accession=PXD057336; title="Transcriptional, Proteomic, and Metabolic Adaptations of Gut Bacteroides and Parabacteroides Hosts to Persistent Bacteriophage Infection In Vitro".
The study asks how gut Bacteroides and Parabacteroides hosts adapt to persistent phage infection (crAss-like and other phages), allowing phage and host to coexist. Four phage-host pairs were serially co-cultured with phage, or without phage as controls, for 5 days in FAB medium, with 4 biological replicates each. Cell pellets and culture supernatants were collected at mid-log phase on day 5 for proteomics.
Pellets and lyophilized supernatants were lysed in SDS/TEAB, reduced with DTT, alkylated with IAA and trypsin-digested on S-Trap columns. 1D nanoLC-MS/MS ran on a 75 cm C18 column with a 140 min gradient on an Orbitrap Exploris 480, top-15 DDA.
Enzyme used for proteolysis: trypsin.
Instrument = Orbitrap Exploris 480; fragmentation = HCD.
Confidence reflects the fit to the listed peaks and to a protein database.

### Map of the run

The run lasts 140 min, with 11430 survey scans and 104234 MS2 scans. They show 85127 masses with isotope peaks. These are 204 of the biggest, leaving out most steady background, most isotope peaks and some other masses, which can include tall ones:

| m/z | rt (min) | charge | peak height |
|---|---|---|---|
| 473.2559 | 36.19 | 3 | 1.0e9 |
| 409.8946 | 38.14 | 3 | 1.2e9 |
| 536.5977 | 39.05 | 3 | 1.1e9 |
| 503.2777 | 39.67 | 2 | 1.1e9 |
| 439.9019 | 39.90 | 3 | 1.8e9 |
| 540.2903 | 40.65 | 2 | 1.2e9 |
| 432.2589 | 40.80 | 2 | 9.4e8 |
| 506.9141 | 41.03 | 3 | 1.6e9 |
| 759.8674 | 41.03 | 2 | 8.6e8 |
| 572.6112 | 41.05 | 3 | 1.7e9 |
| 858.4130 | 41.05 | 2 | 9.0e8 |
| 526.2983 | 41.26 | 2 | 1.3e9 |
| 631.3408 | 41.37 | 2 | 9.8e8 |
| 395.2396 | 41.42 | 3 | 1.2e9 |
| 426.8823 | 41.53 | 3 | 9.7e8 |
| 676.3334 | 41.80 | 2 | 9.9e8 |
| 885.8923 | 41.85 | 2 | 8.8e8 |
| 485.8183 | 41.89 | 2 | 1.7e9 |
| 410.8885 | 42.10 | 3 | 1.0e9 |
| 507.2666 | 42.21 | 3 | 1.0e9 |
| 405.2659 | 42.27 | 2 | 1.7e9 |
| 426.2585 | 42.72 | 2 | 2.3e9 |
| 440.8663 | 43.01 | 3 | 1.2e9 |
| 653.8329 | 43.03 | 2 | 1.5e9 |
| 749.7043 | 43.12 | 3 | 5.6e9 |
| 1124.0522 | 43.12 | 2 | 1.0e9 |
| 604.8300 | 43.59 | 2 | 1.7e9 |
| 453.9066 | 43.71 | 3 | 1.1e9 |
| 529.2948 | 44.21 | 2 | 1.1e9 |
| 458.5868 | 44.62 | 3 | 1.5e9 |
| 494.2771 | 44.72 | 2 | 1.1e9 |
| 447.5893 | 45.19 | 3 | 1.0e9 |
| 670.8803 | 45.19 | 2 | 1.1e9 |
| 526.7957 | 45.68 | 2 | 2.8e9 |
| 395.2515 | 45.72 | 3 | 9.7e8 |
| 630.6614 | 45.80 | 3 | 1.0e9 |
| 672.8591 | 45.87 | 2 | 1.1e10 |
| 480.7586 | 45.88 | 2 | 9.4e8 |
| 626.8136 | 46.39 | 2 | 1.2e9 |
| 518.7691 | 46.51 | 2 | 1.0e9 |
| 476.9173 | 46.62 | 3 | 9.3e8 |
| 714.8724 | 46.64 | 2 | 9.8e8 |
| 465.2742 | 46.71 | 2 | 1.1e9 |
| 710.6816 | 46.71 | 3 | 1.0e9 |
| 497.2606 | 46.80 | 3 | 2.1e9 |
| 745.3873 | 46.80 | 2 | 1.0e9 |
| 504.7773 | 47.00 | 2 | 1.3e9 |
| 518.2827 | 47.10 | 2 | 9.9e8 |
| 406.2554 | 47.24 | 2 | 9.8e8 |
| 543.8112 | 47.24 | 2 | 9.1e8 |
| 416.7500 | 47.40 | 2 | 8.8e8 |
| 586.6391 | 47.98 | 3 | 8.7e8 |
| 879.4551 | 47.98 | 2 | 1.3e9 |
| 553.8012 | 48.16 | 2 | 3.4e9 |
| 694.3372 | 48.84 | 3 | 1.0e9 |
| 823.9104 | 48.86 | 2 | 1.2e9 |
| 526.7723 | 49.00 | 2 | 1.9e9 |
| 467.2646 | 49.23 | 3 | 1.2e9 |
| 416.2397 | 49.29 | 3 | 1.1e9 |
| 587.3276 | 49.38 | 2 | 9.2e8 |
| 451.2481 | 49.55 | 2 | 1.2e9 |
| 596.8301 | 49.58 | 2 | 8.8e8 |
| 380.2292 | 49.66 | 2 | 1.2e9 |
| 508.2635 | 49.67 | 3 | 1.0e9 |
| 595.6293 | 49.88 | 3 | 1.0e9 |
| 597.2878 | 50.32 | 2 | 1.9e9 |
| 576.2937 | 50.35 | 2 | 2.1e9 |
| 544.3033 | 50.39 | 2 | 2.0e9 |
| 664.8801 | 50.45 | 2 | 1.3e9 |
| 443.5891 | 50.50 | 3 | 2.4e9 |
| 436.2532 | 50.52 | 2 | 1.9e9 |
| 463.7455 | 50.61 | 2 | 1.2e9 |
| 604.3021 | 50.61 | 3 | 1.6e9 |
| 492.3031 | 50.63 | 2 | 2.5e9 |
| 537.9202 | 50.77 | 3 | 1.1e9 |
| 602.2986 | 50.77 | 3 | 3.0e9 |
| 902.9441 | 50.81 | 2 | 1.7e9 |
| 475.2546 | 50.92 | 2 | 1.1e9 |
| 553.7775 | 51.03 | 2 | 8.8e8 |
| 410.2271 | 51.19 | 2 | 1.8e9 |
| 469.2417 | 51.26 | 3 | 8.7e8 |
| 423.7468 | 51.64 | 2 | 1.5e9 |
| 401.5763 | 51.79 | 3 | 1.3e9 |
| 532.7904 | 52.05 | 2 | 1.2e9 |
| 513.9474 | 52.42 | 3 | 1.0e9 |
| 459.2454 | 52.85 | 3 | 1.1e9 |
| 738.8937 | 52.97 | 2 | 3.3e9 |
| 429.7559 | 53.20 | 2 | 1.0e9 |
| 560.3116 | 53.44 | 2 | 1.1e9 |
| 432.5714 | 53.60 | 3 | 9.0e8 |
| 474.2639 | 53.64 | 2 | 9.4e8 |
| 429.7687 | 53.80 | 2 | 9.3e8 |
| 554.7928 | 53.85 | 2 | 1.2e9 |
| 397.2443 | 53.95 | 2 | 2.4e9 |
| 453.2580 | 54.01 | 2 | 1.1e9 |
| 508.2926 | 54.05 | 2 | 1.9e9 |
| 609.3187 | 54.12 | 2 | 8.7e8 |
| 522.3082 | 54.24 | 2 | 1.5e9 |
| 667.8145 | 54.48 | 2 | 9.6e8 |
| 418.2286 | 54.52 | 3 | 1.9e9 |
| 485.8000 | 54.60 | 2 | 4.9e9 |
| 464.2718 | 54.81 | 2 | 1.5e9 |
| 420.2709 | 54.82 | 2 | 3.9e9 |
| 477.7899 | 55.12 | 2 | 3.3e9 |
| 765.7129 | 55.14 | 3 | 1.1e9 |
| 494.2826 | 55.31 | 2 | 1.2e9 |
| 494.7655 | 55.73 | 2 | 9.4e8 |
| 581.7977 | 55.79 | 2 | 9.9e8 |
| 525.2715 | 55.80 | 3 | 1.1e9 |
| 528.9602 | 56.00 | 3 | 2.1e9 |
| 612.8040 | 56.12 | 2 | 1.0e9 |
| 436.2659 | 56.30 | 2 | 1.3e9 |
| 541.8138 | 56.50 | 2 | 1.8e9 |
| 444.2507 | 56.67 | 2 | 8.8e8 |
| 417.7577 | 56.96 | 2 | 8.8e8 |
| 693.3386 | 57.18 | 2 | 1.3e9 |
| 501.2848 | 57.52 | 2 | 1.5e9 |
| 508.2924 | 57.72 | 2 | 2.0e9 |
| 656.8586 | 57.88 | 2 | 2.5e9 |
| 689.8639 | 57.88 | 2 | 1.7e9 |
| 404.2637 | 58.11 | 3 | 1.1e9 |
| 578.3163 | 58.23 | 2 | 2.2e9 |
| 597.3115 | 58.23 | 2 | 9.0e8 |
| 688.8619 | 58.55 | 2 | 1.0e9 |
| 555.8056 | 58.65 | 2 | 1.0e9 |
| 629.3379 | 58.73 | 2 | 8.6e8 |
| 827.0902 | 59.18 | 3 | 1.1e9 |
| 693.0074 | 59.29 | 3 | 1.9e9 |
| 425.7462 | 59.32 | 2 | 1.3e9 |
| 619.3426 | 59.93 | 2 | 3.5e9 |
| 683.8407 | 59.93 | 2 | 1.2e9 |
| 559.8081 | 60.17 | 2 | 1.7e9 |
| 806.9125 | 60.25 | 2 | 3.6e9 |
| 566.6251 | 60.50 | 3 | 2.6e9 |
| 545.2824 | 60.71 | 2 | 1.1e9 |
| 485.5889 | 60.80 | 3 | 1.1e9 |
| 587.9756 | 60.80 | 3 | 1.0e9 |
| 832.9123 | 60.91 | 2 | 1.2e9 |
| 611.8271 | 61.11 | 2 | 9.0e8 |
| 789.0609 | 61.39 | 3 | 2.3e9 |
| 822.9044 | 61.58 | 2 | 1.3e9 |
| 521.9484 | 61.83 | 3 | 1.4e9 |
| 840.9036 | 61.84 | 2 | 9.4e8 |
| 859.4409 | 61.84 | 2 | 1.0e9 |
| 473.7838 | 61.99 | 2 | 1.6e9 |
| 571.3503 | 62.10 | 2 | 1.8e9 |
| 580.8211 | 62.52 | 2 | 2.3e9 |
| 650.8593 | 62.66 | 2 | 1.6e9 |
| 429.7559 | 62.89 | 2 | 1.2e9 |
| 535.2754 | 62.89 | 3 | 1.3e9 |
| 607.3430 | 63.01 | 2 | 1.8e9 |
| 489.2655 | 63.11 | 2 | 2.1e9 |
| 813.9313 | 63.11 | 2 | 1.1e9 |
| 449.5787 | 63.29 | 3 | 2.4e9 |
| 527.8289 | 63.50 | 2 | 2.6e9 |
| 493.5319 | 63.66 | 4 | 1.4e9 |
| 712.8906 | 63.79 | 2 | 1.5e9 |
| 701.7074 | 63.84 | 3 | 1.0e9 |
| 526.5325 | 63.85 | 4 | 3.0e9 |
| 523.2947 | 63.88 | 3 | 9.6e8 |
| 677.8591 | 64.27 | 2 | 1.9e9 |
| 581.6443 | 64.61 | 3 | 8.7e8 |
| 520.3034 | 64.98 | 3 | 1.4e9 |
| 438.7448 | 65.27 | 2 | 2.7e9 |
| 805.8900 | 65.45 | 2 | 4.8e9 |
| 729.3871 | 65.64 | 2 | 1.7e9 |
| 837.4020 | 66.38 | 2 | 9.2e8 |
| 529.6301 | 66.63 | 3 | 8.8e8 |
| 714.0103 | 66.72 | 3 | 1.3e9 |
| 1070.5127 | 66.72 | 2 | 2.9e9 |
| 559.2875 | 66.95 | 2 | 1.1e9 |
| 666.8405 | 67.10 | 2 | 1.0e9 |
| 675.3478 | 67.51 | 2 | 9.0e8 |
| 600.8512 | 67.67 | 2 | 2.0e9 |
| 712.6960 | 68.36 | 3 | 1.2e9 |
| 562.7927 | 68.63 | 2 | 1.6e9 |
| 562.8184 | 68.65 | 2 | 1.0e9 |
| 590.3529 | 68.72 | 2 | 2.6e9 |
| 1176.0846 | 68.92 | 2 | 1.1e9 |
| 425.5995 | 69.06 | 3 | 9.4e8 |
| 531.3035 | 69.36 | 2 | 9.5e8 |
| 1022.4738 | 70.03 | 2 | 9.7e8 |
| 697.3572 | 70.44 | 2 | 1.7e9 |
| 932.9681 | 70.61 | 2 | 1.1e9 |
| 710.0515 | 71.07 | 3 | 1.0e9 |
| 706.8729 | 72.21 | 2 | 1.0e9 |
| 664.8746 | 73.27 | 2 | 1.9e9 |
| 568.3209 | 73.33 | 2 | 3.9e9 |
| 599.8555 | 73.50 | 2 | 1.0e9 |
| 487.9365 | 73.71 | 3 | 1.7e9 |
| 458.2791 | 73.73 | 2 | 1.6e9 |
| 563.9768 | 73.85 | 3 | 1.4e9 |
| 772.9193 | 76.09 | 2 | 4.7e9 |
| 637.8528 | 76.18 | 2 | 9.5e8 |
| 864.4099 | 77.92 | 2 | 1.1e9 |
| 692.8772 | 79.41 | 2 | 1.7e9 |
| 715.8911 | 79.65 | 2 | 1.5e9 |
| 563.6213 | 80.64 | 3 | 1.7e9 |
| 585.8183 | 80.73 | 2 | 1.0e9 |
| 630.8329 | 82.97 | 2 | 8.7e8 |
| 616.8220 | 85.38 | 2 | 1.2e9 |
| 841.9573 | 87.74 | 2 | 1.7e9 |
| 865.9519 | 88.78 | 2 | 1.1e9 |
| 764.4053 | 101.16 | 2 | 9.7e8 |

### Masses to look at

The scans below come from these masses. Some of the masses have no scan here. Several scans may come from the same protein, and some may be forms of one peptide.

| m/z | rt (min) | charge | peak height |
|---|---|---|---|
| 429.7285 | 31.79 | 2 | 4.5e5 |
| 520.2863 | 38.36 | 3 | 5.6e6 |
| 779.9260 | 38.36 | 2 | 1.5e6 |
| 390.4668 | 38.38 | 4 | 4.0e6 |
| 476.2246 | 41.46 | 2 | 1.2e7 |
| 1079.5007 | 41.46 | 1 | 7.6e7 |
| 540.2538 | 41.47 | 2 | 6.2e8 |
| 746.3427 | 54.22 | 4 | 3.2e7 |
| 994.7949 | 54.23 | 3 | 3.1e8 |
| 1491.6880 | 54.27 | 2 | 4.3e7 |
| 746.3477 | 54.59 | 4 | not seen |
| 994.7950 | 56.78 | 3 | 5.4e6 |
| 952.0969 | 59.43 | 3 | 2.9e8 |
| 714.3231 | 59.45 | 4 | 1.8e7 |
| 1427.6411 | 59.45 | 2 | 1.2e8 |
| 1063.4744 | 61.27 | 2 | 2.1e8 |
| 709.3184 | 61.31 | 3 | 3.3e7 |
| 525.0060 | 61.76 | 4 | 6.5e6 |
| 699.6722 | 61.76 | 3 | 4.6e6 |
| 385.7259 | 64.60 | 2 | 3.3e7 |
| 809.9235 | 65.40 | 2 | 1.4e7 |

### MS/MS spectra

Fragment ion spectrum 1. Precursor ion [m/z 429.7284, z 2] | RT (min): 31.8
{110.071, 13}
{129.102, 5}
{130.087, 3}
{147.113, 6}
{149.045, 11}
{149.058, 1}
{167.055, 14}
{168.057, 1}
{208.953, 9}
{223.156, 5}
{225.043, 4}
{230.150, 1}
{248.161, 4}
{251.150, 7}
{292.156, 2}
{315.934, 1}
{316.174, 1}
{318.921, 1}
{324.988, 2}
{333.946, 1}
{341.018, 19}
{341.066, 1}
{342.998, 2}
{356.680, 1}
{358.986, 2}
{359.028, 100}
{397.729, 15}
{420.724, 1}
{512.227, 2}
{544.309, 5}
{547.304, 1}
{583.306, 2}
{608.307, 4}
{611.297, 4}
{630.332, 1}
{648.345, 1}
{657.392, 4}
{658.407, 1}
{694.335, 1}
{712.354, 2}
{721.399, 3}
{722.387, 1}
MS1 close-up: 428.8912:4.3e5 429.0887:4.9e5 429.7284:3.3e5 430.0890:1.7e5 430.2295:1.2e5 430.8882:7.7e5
Leading candidate: HLM(ox)GGVTK (99%)
Protein: Small ribosomal subunit protein bS16 (rpsP, A0AB37MEI3, Bacteroides intestinalis)
Matched peaks:
110.071 imm(H)
129.102 y1-H2O
130.087 y1-NH3
147.113 y1
223.156 a2
230.150 y2-H2O
248.161 y2
251.150 b2
356.680 b7(2+)
397.729 prec-CH4SO(2+)
420.724 prec-H2O(2+)
512.227 b5
544.309 y6-CH4SO
583.306 a6
608.307 y6
611.297 b6
648.345 b7-CH4SO
657.392 y7-CH4SO
694.335 b7-H2O

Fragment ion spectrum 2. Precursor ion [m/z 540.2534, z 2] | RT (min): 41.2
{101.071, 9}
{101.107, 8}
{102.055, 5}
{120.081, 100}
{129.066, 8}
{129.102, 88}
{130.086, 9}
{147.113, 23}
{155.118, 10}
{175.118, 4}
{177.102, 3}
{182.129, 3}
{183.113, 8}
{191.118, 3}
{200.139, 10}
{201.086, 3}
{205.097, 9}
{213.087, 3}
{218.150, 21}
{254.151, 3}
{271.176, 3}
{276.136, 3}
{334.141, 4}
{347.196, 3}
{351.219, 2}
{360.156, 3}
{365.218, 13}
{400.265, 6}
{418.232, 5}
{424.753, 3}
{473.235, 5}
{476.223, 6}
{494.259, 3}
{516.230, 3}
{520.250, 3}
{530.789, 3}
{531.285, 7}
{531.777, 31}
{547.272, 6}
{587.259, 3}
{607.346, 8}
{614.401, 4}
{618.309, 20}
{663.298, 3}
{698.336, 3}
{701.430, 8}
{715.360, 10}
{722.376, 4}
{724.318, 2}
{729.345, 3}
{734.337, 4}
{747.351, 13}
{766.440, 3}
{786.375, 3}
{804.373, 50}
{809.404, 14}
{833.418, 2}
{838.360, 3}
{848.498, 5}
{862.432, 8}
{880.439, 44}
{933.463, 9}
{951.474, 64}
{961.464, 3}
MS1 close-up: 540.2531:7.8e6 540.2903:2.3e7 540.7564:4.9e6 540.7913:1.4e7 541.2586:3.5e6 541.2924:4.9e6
Leading candidate: GAFGEAEAEAK (99%)
Protein: Small ribosomal subunit protein bS16 (rpsP, A0AB37MEI3, Bacteroides intestinalis)
Matched peaks:
101.071 a2
101.107 imm(K)
102.055 imm(E)
120.081 imm(F)
129.066 b2
129.102 y1-H2O
130.086 y1-NH3
147.113 y1
218.150 y2
276.136 b3
334.141 int(FGE)
347.196 y3
418.232 y4
476.223 y9(2+)
547.272 y5
618.309 y6
729.345 y7-H2O
747.351 y7
804.373 y8
Apparently also in the isolation window: KAASDLEFAK [z=2] - b2 200.139, b3 271.176, y3 365.218, b5 473.235, y4 494.259, y5 607.346, b7 715.360, y6 722.376, y7 809.404, b8 862.432, y8 880.439, b9 933.463, y9 951.474

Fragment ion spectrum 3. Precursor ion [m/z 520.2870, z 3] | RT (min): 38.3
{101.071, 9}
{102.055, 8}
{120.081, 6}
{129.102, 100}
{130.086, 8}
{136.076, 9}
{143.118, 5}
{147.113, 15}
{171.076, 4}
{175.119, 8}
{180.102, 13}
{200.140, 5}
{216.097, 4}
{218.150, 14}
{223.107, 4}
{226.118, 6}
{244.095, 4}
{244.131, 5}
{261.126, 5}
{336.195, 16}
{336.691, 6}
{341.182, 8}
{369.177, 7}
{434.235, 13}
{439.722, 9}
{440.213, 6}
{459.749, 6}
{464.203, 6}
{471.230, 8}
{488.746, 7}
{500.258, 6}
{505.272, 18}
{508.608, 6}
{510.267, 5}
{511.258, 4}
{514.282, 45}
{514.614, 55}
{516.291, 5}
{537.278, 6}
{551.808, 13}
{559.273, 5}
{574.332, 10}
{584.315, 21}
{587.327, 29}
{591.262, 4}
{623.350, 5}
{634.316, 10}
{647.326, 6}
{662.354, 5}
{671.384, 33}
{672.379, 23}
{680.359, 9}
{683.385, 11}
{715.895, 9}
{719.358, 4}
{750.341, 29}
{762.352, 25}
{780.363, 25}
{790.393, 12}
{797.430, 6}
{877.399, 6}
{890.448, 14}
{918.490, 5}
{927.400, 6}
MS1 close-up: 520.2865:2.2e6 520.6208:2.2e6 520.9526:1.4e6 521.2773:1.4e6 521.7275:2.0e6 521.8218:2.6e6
Leading candidate: QSGLAALKAKDEEAK (99%)
Protein: Small ribosomal subunit protein bS16 (rpsP, A0AB37MEI3, Bacteroides intestinalis)
Matched peaks:
101.071 a1
102.055 imm(E)
129.102 y1-H2O
130.086 y1-NH3
147.113 y1
200.140 y2-H2O
216.097 b2
218.150 y2
369.177 b4-NH3
440.213 b5-NH3
459.749 y8(2+)
510.267 b6-H2O
514.282 prec-H2O(3+)
514.614 prec-NH3(3+)
516.291 y9(2+)
551.808 y10(2+)
587.327 y11(2+)
591.262 y5
623.350 b7-H2O
662.354 b13-H2O(2+)
672.379 y13(2+)
715.895 y14(2+)
719.358 y6
790.393 y7
918.490 y8
Apparently also in the isolation window: SRQQFDKPSVVNR [z=3] - y1 175.119, b4 500.258, y5 574.332, b5 647.326, y6 671.384, b6 762.352, b7 890.448

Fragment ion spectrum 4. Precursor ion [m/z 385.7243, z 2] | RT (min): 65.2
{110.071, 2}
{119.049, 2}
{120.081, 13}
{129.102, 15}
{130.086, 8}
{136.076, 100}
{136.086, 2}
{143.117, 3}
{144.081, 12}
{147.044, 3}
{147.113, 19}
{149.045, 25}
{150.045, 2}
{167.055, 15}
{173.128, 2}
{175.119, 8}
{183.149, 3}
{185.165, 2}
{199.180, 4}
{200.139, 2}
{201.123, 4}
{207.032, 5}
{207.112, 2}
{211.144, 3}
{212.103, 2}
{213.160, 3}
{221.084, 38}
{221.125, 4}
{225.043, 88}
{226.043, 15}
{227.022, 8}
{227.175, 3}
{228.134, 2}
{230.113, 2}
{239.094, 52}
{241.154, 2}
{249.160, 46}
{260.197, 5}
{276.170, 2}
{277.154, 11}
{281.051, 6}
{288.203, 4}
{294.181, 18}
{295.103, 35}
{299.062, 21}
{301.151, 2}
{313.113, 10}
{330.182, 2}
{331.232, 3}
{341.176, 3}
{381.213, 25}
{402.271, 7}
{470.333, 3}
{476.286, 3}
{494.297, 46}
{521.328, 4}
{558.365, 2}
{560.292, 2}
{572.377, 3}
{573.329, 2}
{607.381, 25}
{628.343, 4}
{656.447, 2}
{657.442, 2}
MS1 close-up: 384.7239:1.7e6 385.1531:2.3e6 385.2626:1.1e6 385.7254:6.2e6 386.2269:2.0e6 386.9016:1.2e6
Leading candidate: (pyro)-QSGLAALK (90%)
Protein: Small ribosomal subunit protein bS16 (rpsP, A0AB37MEI3, Bacteroides intestinalis)
Matched peaks:
129.102 y1-H2O
130.086 y1-NH3
147.113 y1
260.197 y2
331.232 y3
402.271 y4
572.377 y6

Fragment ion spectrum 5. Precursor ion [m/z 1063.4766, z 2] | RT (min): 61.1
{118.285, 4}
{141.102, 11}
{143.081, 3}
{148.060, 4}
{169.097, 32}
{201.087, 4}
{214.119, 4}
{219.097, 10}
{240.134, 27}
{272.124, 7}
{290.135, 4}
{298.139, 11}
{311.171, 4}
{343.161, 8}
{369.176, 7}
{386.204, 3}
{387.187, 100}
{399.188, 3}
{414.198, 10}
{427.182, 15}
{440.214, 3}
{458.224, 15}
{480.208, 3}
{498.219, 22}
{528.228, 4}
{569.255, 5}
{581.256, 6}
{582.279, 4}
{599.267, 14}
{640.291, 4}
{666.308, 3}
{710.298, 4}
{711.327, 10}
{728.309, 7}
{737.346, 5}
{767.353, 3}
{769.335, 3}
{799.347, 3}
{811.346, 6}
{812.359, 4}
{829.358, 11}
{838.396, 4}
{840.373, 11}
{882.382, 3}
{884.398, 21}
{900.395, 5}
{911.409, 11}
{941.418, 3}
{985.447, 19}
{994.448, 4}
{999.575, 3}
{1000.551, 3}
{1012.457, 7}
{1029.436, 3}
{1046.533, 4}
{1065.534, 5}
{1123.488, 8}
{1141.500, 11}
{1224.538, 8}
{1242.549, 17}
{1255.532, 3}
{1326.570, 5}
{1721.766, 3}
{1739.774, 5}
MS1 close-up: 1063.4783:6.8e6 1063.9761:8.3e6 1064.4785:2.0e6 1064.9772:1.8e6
Leading candidate: AAAEAPAEEATETPAEEAPAAE (99%)
Protein: Small ribosomal subunit protein bS16 (rpsP, A0AB37MEI3, Bacteroides intestinalis)
Matched peaks:
141.102 int(AP-CO)
143.081 b2
148.060 y1
169.097 int(AP)
201.087 y2-H2O
214.119 b3
219.097 y2
240.134 int(APA)
272.124 y3-H2O
290.135 y3
298.139 int(EAP)
311.171 int(APAA)
343.161 b4
369.176 y4-H2O
386.204 a5
387.187 y4
399.188 int(ETPA)
414.198 b5
427.182 int(PAEE)
440.214 y5-H2O
458.224 y5
498.219 int(PAEEA)
569.255 y6-H2O
599.267 int(PAEEAT)
711.327 b8
769.335 y8-H2O
840.373 b9
884.398 y9
911.409 b10
985.447 y10
994.448 b11-H2O
1012.457 b11
1123.488 b12-H2O
1141.500 b12
1224.538 b13-H2O
1242.549 b13
1739.774 b18

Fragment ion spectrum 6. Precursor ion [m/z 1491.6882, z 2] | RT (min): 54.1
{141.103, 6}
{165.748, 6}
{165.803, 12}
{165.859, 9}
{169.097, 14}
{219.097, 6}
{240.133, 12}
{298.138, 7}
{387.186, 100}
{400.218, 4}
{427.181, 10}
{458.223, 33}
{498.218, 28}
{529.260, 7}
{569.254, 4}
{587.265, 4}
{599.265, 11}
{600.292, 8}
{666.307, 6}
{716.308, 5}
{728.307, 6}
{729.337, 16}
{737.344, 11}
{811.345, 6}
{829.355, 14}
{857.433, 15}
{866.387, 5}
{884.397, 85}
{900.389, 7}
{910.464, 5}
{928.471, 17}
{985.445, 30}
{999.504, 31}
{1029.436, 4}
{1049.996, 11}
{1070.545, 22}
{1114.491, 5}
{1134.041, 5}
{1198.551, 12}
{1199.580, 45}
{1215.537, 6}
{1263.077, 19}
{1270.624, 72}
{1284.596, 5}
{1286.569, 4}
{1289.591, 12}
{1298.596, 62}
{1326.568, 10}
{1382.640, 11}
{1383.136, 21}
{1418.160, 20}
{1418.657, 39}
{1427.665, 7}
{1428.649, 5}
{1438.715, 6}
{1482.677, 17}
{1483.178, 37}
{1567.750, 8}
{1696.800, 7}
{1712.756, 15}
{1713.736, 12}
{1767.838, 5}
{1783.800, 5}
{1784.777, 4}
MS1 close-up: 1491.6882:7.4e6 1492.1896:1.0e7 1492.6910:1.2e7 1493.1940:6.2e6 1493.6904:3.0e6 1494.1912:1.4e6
Compared with scan 5, the neutral mass is about 856.42 Da heavier. The peaks in common include that scan's y2, y4, y5, y9 and y10. Moved by the same mass: scan 5's b2 to 999.504 (b10 here), b3 to 1070.545 (b11 here), b4 to 1199.580 (b12 here), b5 to 1270.624 (b13 here), b8 to 1567.750 (b16 here).
Leading candidate: KAAEEAEKAAAEAPAEEATETPAEEAPAAE (99%)
Protein: Small ribosomal subunit protein bS16 (rpsP, A0AB37MEI3, Bacteroides intestinalis)
Matched peaks:
141.103 int(AP-CO)
169.097 int(AP)
219.097 y2
240.133 int(APA)
298.138 int(EAP)
387.186 y4
400.218 b4
427.181 int(PAEE)
458.223 y5
498.218 int(PAEEA)
529.260 b5
569.254 y6-H2O
587.265 y6
599.265 int(PAEEAT)
600.292 b6
716.308 y7
729.337 b7
857.433 b8
866.387 y9-H2O
884.397 y9
910.464 b9-H2O
928.471 b9
985.445 y10
999.504 b10
1049.996 b21(2+)
1070.545 b11
1114.491 y11
1134.041 b23(2+)
1198.551 b24(2+)
1199.580 b12
1215.537 y12
1263.077 b25(2+)
1270.624 b13
1286.569 y13
1289.591 b26-H2O(2+)
1298.596 b26(2+)
1382.640 b28(2+)
1383.136 b28(2+) iso1
1418.160 b29(2+)
1418.657 b29(2+) iso1
1438.715 b15
1482.677 prec-H2O(2+)
1483.178 prec-NH3(2+)
1567.750 b16
1696.800 b17
1712.756 y17
1767.838 b18

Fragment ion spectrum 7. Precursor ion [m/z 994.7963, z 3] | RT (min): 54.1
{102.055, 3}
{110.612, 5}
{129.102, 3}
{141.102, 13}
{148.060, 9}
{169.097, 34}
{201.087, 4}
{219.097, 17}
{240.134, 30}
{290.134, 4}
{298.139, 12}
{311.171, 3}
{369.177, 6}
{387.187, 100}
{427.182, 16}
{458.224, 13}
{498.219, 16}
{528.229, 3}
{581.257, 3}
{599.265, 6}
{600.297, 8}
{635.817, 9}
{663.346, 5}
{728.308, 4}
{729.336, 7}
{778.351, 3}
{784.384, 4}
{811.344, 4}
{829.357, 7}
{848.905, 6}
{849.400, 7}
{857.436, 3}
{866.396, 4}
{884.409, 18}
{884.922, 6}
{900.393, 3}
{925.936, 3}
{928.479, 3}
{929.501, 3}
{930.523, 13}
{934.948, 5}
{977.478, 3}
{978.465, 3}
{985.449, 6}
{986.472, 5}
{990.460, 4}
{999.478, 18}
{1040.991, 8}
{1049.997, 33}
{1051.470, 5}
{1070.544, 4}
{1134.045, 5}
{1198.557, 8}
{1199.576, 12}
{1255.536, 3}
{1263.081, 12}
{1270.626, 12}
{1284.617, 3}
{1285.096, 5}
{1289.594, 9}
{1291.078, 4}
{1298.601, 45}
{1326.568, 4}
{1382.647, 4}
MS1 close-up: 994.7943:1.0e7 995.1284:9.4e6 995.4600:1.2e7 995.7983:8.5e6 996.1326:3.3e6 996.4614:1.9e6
Same neutral mass as scan 6, at another charge and at about the same time. The peaks in common include scan 6's b24(2+), b25(2+), b26(2+), b28(2+), y2, y4, y5 and y10.
Leading candidate: KAAEEAEKAAAEAPAEEATETPAEEAPAAE (99%)
Protein: Small ribosomal subunit protein bS16 (rpsP, A0AB37MEI3, Bacteroides intestinalis)
Matched peaks:
102.055 imm(E)
141.102 int(AP-CO)
148.060 y1
169.097 int(AP)
201.087 y2-H2O
219.097 y2
240.134 int(APA)
290.134 y3
298.139 int(EAP)
311.171 int(APAA)
369.177 y4-H2O
387.187 y4
427.182 int(PAEE)
458.224 y5
498.219 int(PAEEA)
599.265 int(PAEEAT)
600.297 b6
635.817 b13(2+)
729.336 b7
784.384 b16(2+)
848.905 b17(2+)
849.400 b17(2+) iso1
857.436 b8
866.396 y9-H2O
925.936 b19-H2O(2+)
928.479 b9
934.948 b19(2+)
985.449 y10
990.460 b20-H2O(2+)
999.478 b20(2+)
1040.991 b21-H2O(2+)
1049.997 b21(2+)
1070.544 b11
1134.045 b23(2+)
1198.557 b24(2+)
1263.081 b25(2+)
1270.626 b13
1289.594 b26-H2O(2+)
1298.601 b26(2+)
1382.647 b28(2+)

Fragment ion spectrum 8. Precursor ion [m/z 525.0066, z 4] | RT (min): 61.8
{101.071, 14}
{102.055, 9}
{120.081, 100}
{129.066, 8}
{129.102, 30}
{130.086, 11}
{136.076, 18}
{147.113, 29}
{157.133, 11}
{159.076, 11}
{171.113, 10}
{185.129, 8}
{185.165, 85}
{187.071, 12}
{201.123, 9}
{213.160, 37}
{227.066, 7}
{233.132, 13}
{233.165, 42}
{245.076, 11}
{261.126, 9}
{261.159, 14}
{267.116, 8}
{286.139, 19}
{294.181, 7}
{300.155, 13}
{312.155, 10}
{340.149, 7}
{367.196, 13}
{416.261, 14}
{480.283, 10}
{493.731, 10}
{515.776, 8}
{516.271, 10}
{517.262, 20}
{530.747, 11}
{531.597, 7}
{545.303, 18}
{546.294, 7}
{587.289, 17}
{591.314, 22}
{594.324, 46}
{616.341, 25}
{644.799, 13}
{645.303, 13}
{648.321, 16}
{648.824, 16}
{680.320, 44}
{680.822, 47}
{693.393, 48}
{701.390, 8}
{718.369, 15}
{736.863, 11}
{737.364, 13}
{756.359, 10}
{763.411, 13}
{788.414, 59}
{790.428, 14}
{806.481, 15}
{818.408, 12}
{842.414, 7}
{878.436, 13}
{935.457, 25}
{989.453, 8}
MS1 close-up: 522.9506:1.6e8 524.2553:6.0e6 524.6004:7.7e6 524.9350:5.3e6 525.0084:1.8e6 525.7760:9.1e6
Leading candidate: GAFGEAEAEAKFEAWKNNK (90%)
Protein: Small ribosomal subunit protein bS16 (rpsP, A0AB37MEI3, Bacteroides intestinalis)
Matched peaks:
101.071 a2
102.055 imm(E)
120.081 imm(F)
129.066 b2
129.102 y1-H2O
130.086 y1-NH3
147.113 y1
718.369 y12(2+)
818.408 y14(2+)
Apparently also in the isolation window: LGDFAEGIAR [z=2] - b2 171.113, b3 286.139, y4 416.261, y5 545.303, y6 616.341, y7 763.411, y8 878.436, y9 935.457

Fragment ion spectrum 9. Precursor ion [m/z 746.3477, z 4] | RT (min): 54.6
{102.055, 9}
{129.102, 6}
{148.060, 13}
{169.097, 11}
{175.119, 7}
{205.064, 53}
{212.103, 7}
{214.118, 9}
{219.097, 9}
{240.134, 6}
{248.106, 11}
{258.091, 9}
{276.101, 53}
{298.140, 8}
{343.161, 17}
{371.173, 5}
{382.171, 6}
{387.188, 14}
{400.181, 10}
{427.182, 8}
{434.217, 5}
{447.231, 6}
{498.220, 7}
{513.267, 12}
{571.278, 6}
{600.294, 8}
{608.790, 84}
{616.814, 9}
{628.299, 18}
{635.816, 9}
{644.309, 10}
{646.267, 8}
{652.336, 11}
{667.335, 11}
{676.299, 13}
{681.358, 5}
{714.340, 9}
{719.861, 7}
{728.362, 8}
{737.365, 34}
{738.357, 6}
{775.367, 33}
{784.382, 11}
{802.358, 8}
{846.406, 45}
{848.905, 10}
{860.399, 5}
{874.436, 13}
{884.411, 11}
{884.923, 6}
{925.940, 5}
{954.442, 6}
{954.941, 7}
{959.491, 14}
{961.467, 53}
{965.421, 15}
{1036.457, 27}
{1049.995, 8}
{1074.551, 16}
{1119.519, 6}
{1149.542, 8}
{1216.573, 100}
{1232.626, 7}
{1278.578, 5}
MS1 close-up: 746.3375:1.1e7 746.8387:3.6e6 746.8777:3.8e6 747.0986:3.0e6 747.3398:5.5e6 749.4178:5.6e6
The same neutral mass as scan 6, in a different charge state and at about the same time. The peaks in common include that scan's b6, b21(2+), y2 and y4.
Leading candidate: KAAEEAEKAAAEAPAEEATETPAEEAPAAE (90%)
Protein: Small ribosomal subunit protein bS16 (rpsP, A0AB37MEI3, Bacteroides intestinalis)
Matched peaks:
102.055 imm(E)
148.060 y1
219.097 y2
387.188 y4
600.294 b6
635.816 b13(2+)
719.861 b15(2+)
784.382 b16(2+)
848.905 b17(2+)
925.940 b19-H2O(2+)
1049.995 b21(2+)
Apparently also in the isolation window: M(ox)GAPC(cam)IGINDSGGAR [z=2] - y1 175.119, b2 205.064, b3 276.101, y5 447.231, b6 646.267, y7 676.299, y9 846.406, y10 959.491, y11 1119.519, y12 1216.573

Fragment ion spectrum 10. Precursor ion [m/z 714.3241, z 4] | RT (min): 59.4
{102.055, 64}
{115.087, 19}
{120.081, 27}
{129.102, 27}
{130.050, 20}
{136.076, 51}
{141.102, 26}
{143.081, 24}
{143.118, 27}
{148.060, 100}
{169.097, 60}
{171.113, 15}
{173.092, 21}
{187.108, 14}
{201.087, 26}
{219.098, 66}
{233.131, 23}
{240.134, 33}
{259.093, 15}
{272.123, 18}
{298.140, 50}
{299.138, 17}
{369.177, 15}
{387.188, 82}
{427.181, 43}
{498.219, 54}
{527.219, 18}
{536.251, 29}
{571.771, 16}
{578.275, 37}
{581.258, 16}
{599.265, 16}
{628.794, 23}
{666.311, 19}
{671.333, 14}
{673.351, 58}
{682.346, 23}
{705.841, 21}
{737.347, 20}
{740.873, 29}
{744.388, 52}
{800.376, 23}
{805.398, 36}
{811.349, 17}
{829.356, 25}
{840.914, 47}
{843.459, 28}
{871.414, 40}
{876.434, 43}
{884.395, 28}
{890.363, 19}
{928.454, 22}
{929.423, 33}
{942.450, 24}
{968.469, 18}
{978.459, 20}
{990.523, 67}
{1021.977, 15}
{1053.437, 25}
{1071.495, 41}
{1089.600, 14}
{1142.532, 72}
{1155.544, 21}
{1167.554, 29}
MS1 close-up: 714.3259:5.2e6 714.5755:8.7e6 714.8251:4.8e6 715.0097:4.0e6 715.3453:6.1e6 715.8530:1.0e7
Compared with scan 9, this peptide measures about 128.09 Da lighter. The peaks in common include that scan's y1, y2 and y4. Moved by the same mass, divided by the ion's charge: scan 9's b13(2+) to 571.771 (b12(2+) here).
Leading candidate: AAEEAEKAAAEAPAEEATETPAEEAPAAE (90%)
Protein: Small ribosomal subunit protein bS16 (rpsP, A0AB37MEI3, Bacteroides intestinalis)
Matched peaks:
102.055 imm(E)
115.087 a2
130.050 y1-H2O
143.081 b2
148.060 y1
201.087 y2-H2O
219.098 y2
240.134 int(APA)
272.123 b3
298.140 int(EAP)
369.177 y4-H2O
387.188 y4
427.181 int(PAEE)
498.219 int(PAEEA)
536.251 b11(2+)
571.771 b12(2+)
599.265 int(PAEEAT)
800.376 b8
871.414 b9
884.395 y9
942.450 b10
1071.495 b11
1142.532 b12
Apparently also in the isolation window: VSGM(ox)AAEGGNYVFVAPDKEGK [z=3] - b2 187.108, y6 673.351, y7 744.388, y8 843.459, b10 890.363, y9 990.523, b11 1053.437, y10 1089.600

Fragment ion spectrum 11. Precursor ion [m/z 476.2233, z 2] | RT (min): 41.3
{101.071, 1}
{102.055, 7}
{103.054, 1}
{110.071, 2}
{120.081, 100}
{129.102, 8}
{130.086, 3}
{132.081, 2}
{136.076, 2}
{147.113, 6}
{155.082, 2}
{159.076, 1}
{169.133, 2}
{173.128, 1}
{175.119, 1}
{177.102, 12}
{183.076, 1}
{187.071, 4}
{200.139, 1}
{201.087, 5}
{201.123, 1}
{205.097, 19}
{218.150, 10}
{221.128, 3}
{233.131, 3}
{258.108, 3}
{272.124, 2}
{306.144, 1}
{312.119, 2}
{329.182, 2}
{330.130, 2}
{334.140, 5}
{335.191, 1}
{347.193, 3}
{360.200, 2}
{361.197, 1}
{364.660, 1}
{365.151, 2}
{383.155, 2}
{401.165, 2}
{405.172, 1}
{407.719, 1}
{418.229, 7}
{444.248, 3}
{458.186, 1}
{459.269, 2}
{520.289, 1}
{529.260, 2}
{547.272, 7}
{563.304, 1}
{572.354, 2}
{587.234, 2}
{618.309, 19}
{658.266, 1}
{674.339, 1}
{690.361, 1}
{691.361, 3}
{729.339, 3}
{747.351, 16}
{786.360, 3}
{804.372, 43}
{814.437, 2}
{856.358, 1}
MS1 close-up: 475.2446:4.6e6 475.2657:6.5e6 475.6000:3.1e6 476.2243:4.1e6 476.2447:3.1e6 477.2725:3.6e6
Compared with scan 2, this peptide measures about 128.06 Da lighter. The two peak together, so the shorter may have broken off the longer in the ion source. Shared peaks include scan 2's y1, y2, y3, y4, y5, y6, y7 and y8.
Leading candidate: FGEAEAEAK (99%)
Protein: Small ribosomal subunit protein bS16 (rpsP, A0AB37MEI3, Bacteroides intestinalis)
Matched peaks:
102.055 imm(E)
120.081 imm(F)
129.102 y1-H2O
130.086 y1-NH3
147.113 y1
159.076 int(GE-CO)
177.102 a2
183.076 int(EA-H2O)
187.071 int(GE)
200.139 y2-H2O
201.087 int(EA)
201.123 y2-NH3
205.097 b2
218.150 y2
258.108 int(GEA)
272.124 int(AEA)
306.144 a3
312.119 int(EAE-H2O)
329.182 y3-H2O
330.130 int(EAE)
334.140 b3
347.193 y3
401.165 int(EAEA)
418.229 y4
529.260 y5-H2O
547.272 y5
618.309 y6
729.339 y7-H2O
747.351 y7
786.360 y8-H2O
804.372 y8

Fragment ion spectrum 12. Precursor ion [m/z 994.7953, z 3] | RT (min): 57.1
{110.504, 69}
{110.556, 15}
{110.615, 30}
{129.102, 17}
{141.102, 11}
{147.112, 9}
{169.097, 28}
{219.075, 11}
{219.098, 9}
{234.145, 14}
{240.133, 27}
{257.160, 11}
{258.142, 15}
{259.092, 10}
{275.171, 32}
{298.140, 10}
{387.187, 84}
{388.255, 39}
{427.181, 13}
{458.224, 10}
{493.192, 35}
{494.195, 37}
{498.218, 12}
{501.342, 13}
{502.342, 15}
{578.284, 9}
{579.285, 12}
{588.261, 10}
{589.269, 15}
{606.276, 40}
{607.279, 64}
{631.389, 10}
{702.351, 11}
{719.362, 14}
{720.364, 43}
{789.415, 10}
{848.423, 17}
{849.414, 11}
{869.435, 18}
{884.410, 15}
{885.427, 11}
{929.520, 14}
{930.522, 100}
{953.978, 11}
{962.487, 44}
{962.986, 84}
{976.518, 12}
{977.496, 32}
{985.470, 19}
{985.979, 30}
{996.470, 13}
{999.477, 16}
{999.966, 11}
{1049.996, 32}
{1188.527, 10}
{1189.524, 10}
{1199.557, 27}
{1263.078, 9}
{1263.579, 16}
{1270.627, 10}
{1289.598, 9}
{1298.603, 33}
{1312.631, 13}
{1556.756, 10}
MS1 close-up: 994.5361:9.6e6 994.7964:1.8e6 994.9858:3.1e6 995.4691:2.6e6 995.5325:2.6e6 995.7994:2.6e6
Same neutral mass as scan 6, in a different charge state, but 3 min later. The peaks in common include scan 6's b13, b21(2+), b25(2+), b26(2+), y2, y4, y5 and y9.
Leading candidate: KAAEEAEKAAAEAPAEEATETPAEEAPAAE (60%); or something else (40%)
Protein: Small ribosomal subunit protein bS16 (rpsP, A0AB37MEI3, Bacteroides intestinalis), if the peptide is right
Matched peaks:
219.098 y2
387.187 y4
458.224 y5
884.410 y9
999.477 b20(2+)
1049.996 b21(2+)
1263.078 b25(2+)
1263.579 b25(2+) iso1
1270.627 b13
1289.598 b26-H2O(2+)
1298.603 b26(2+)

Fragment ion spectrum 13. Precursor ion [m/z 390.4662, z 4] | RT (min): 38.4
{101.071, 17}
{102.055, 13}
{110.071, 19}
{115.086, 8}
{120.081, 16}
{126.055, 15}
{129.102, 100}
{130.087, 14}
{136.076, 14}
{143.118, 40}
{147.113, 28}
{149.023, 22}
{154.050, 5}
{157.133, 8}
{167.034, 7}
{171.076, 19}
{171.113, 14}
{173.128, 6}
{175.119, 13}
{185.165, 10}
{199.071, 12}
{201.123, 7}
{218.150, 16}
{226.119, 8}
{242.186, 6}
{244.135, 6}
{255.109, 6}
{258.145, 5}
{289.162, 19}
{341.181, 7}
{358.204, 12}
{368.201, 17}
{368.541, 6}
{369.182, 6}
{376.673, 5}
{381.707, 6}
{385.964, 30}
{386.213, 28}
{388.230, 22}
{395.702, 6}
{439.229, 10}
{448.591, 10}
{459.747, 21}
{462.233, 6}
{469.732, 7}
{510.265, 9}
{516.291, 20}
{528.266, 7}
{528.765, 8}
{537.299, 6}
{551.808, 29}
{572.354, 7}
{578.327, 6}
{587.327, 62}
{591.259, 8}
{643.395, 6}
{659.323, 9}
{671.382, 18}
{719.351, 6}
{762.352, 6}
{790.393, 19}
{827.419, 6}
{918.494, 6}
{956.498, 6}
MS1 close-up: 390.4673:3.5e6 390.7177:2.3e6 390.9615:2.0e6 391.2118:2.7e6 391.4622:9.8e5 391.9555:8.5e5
Same neutral mass as scan 3, in a different charge state and at about the same time. The peaks in common include that scan's y5, y6, y7, y8, y8(2+), y9(2+), y10(2+) and y11(2+).
Leading candidate: QSGLAALKAKDEEAK (99%)
Protein: Small ribosomal subunit protein bS16 (rpsP, A0AB37MEI3, Bacteroides intestinalis)
Matched peaks:
101.071 a1
102.055 imm(E)
129.102 y1-H2O
130.087 y1-NH3
143.118 int(GL-CO)
147.113 y1
171.113 int(GL)
199.071 b2-NH3
201.123 y2-NH3
218.150 y2
242.186 int(LK)
255.109 b3-H2O
258.145 int(SGL)
368.201 y10(3+)
369.182 b4-NH3
385.964 prec-H2O(4+)
386.213 prec-NH3(4+)
395.702 y7(2+)
439.229 b5-H2O
448.591 y13(3+)
459.747 y8(2+)
510.265 b6-H2O
516.291 y9(2+)
551.808 y10(2+)
578.327 y11-H2O(2+)
587.327 y11(2+)
591.259 y5
719.351 y6
790.393 y7
918.494 y8

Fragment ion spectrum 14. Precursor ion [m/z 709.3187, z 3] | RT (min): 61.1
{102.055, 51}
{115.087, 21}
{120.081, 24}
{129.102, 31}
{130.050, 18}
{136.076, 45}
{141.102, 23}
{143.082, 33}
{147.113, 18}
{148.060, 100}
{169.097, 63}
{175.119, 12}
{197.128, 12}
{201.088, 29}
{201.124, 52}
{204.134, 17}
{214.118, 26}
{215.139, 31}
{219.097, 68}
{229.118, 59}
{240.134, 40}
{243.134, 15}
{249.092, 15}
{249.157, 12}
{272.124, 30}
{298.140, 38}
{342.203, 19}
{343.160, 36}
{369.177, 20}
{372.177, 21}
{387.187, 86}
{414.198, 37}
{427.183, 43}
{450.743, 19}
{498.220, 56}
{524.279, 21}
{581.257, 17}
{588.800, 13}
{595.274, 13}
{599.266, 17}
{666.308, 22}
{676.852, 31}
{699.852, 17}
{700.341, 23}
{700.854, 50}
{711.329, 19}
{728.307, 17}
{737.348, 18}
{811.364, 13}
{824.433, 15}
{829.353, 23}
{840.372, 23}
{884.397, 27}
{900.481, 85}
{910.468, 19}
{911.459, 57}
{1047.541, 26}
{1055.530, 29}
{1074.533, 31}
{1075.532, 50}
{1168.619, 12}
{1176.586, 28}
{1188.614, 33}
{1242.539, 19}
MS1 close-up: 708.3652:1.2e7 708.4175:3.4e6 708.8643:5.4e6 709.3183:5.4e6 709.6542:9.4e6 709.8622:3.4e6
The same neutral mass as scan 5, in a different charge state and at about the same time. The peaks in common include scan 5's b5, b8, b9, b13, y1, y2, y4 and y9.
Leading candidate: AAAEAPAEEATETPAEEAPAAE (90%)
Protein: Small ribosomal subunit protein bS16 (rpsP, A0AB37MEI3, Bacteroides intestinalis)
Matched peaks:
102.055 imm(E)
115.087 a2
130.050 y1-H2O
143.082 b2
148.060 y1
201.088 y2-H2O
214.118 b3
219.097 y2
240.134 int(APA)
272.124 y3-H2O
298.140 int(EAP)
343.160 b4
369.177 y4-H2O
387.187 y4
414.198 b5
427.183 int(PAEE)
498.220 int(PAEEA)
595.274 int(PAEEAP)
599.266 int(PAEEAT)
711.329 b8
840.372 b9
884.397 y9
1242.539 b13

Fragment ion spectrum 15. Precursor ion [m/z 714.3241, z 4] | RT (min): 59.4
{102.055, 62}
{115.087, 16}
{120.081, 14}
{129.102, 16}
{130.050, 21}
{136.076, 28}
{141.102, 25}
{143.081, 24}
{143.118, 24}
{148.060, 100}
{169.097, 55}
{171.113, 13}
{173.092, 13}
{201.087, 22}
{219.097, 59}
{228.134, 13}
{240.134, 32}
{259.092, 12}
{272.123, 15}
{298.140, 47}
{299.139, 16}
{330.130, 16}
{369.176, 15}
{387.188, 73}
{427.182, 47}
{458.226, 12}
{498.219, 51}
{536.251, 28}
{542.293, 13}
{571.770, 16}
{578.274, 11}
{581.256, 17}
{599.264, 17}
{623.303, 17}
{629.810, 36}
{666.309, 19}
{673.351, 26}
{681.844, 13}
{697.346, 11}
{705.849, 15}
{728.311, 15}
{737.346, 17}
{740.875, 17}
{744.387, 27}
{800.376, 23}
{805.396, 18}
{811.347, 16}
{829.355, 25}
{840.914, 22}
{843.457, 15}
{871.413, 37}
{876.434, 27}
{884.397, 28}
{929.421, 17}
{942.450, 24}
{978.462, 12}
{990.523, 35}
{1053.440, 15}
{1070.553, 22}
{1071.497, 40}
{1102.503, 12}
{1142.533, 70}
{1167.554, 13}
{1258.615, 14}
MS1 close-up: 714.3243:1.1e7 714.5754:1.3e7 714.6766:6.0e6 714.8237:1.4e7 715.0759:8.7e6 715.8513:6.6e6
The same precursor as scan 10 and at about the same time. The peaks in common include that scan's b11, b11(2+), b12, b12(2+), y1, y2, y4 and y9.
Leading candidate: AAEEAEKAAAEAPAEEATETPAEEAPAAE (90%)
Protein: Small ribosomal subunit protein bS16 (rpsP, A0AB37MEI3, Bacteroides intestinalis)
Matched peaks:
102.055 imm(E)
115.087 a2
130.050 y1-H2O
143.081 b2
148.060 y1
201.087 y2-H2O
219.097 y2
240.134 int(APA)
272.123 b3
298.140 int(EAP)
330.130 int(AEE)
369.176 y4-H2O
387.188 y4
427.182 int(PAEE)
458.226 y5
498.219 int(PAEEA)
536.251 b11(2+)
571.770 b12(2+)
599.264 int(PAEEAT)
800.376 b8
871.413 b9
884.397 y9
942.450 b10
1071.497 b11
1142.533 b12
Apparently also in the isolation window: VSGM(ox)AAEGGNYVFVAPDKEGK [z=3] - y6 673.351, y7 744.387, y8 843.457, y9 990.523

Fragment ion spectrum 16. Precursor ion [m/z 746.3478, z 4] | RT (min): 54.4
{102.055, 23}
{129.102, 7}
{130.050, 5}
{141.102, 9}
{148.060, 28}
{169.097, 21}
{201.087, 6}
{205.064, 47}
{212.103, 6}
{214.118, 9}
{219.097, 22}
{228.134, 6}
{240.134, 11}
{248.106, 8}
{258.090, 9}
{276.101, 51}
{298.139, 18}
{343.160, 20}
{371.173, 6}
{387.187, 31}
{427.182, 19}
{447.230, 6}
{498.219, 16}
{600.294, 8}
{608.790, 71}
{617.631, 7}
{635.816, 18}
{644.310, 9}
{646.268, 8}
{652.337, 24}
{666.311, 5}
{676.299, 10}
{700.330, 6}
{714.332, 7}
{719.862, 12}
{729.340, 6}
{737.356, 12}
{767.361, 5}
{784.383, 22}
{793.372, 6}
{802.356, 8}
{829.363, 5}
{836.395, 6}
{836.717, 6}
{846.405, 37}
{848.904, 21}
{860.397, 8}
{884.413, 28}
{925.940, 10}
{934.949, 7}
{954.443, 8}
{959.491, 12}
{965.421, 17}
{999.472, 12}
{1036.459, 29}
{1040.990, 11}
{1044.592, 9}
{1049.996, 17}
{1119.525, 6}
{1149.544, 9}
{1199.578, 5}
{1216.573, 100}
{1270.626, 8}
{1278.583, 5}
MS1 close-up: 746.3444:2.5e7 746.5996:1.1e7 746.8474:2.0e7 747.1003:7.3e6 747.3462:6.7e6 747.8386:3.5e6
Same neutral mass as scan 6, at another charge and at about the same time. Recurring here: that scan's b6, b7, b12, b13, b21(2+), y2 and y4.
Leading candidate: KAAEEAEKAAAEAPAEEATETPAEEAPAAE (90%)
Protein: Small ribosomal subunit protein bS16 (rpsP, A0AB37MEI3, Bacteroides intestinalis)
Matched peaks:
102.055 imm(E)
130.050 y1-H2O
148.060 y1
201.087 y2-H2O
214.118 int(AAA)
219.097 y2
240.134 int(APA)
298.139 int(EAP)
343.160 int(AAAE)
387.187 y4
427.182 int(PAEE)
498.219 int(PAEEA)
600.294 b6
635.816 b13(2+)
700.330 b21(3+)
719.862 b15(2+)
729.340 b7
784.383 b16(2+)
848.904 b17(2+)
925.940 b19-H2O(2+)
934.949 b19(2+)
999.472 b20(2+)
1040.990 b21-H2O(2+)
1049.996 b21(2+)
1199.578 b12
1270.626 b13
Apparently also in the isolation window: M(ox)GAPC(cam)IGINDSGGAR [z=2] - b2 205.064, b3 276.101, y5 447.230, b6 646.268, y7 676.299, y9 846.405, y10 959.491, y11 1119.525, y12 1216.573

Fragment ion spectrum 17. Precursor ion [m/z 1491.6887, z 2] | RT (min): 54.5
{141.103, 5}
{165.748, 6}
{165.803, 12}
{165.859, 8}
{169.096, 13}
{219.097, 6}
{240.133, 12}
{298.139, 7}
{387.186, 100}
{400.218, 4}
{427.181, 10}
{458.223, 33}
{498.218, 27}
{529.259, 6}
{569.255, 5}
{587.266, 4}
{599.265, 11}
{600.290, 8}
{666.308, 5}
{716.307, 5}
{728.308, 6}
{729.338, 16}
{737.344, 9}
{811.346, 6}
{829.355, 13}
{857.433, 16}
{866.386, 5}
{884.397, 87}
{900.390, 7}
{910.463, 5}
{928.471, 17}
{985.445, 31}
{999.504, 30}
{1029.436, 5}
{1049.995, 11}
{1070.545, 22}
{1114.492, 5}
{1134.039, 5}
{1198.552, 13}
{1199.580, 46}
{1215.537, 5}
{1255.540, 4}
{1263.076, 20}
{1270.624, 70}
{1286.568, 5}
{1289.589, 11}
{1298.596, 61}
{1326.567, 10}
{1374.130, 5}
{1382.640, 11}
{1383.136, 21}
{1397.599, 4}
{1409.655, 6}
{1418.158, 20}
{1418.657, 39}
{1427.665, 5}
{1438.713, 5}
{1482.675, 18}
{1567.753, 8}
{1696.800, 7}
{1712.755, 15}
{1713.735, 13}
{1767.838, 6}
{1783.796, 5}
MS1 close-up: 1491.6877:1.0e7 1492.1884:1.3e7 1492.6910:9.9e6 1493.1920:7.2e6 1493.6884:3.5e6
Same neutral mass as scan 16, in a different charge state and at about the same time. Recurring here: that scan's b7, b12, b13, b21(2+), y2 and y4.
Leading candidate: KAAEEAEKAAAEAPAEEATETPAEEAPAAE (99%)
Protein: Small ribosomal subunit protein bS16 (rpsP, A0AB37MEI3, Bacteroides intestinalis)
Matched peaks:
141.103 int(AP-CO)
169.096 int(AP)
219.097 y2
240.133 int(APA)
298.139 int(EAP)
387.186 y4
400.218 b4
427.181 int(PAEE)
458.223 y5
498.218 int(PAEEA)
529.259 b5
569.255 y6-H2O
587.266 y6
599.265 int(PAEEAT)
716.307 y7
729.338 b7
857.433 b8
866.386 y9-H2O
884.397 y9
910.463 b9-H2O
928.471 b9
985.445 y10
999.504 b10
1049.995 b21(2+)
1070.545 b11
1114.492 y11
1134.039 b23(2+)
1198.552 b24(2+)
1199.580 b12
1215.537 y12
1263.076 b25(2+)
1270.624 b13
1286.568 y13
1289.589 b26-H2O(2+)
1298.596 b26(2+)
1374.130 b28-NH3(2+)
1382.640 b28(2+)
1383.136 b28(2+) iso1
1397.599 y14-H2O
1409.655 b29-NH3(2+)
1418.158 b29(2+)
1418.657 b29(2+) iso1
1438.713 b15
1482.675 prec-H2O(2+)
1567.753 b16
1696.800 b17
1712.755 y17
1767.838 b18
1783.796 y18

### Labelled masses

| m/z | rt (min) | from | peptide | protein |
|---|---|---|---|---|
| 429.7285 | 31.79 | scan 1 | HLM(ox)GGVTK | rpsP |
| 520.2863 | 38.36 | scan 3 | QSGLAALKAKDEEAK | rpsP |
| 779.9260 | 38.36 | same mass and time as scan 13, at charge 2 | QSGLAALKAKDEEAK | rpsP |
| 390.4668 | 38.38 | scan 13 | QSGLAALKAKDEEAK | rpsP |
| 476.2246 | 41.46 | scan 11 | FGEAEAEAK | rpsP |
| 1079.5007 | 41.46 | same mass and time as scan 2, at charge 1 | GAFGEAEAEAK | rpsP |
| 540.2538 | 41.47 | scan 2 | GAFGEAEAEAK | rpsP |
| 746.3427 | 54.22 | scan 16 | KAAEEAEKAAAEAPAEEATETPAEEAPAAE | rpsP |
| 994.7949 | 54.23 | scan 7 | KAAEEAEKAAAEAPAEEATETPAEEAPAAE | rpsP |
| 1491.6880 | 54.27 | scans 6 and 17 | KAAEEAEKAAAEAPAEEATETPAEEAPAAE | rpsP |
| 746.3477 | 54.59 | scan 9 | KAAEEAEKAAAEAPAEEATETPAEEAPAAE | rpsP |
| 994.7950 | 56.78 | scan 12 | KAAEEAEKAAAEAPAEEATETPAEEAPAAE (uncertain) | rpsP, if the peptide is right |
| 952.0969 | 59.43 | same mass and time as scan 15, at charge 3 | AAEEAEKAAAEAPAEEATETPAEEAPAAE | rpsP |
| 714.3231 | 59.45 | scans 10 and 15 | AAEEAEKAAAEAPAEEATETPAEEAPAAE | rpsP |
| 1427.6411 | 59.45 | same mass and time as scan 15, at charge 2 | AAEEAEKAAAEAPAEEATETPAEEAPAAE | rpsP |
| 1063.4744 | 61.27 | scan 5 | AAAEAPAEEATETPAEEAPAAE | rpsP |
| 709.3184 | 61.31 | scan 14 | AAAEAPAEEATETPAEEAPAAE | rpsP |
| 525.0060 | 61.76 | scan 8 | GAFGEAEAEAKFEAWKNNK | rpsP |
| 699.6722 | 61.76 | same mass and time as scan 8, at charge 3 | GAFGEAEAEAKFEAWKNNK | rpsP |
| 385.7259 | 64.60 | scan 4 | (pyro)-QSGLAALK | rpsP |
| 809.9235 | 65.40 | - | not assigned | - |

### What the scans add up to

- Scans 1, 2, 3, 4, 5, 6, 7, 8, 9, 10, 11, 13, 14, 15, 16 and 17: 9 peptides of Small ribosomal subunit protein bS16 (rpsP, A0AB37MEI3, Bacteroides intestinalis). These scans cover residues 84-125 and 151-180 of its 184 residues. Scan 12 may belong here too.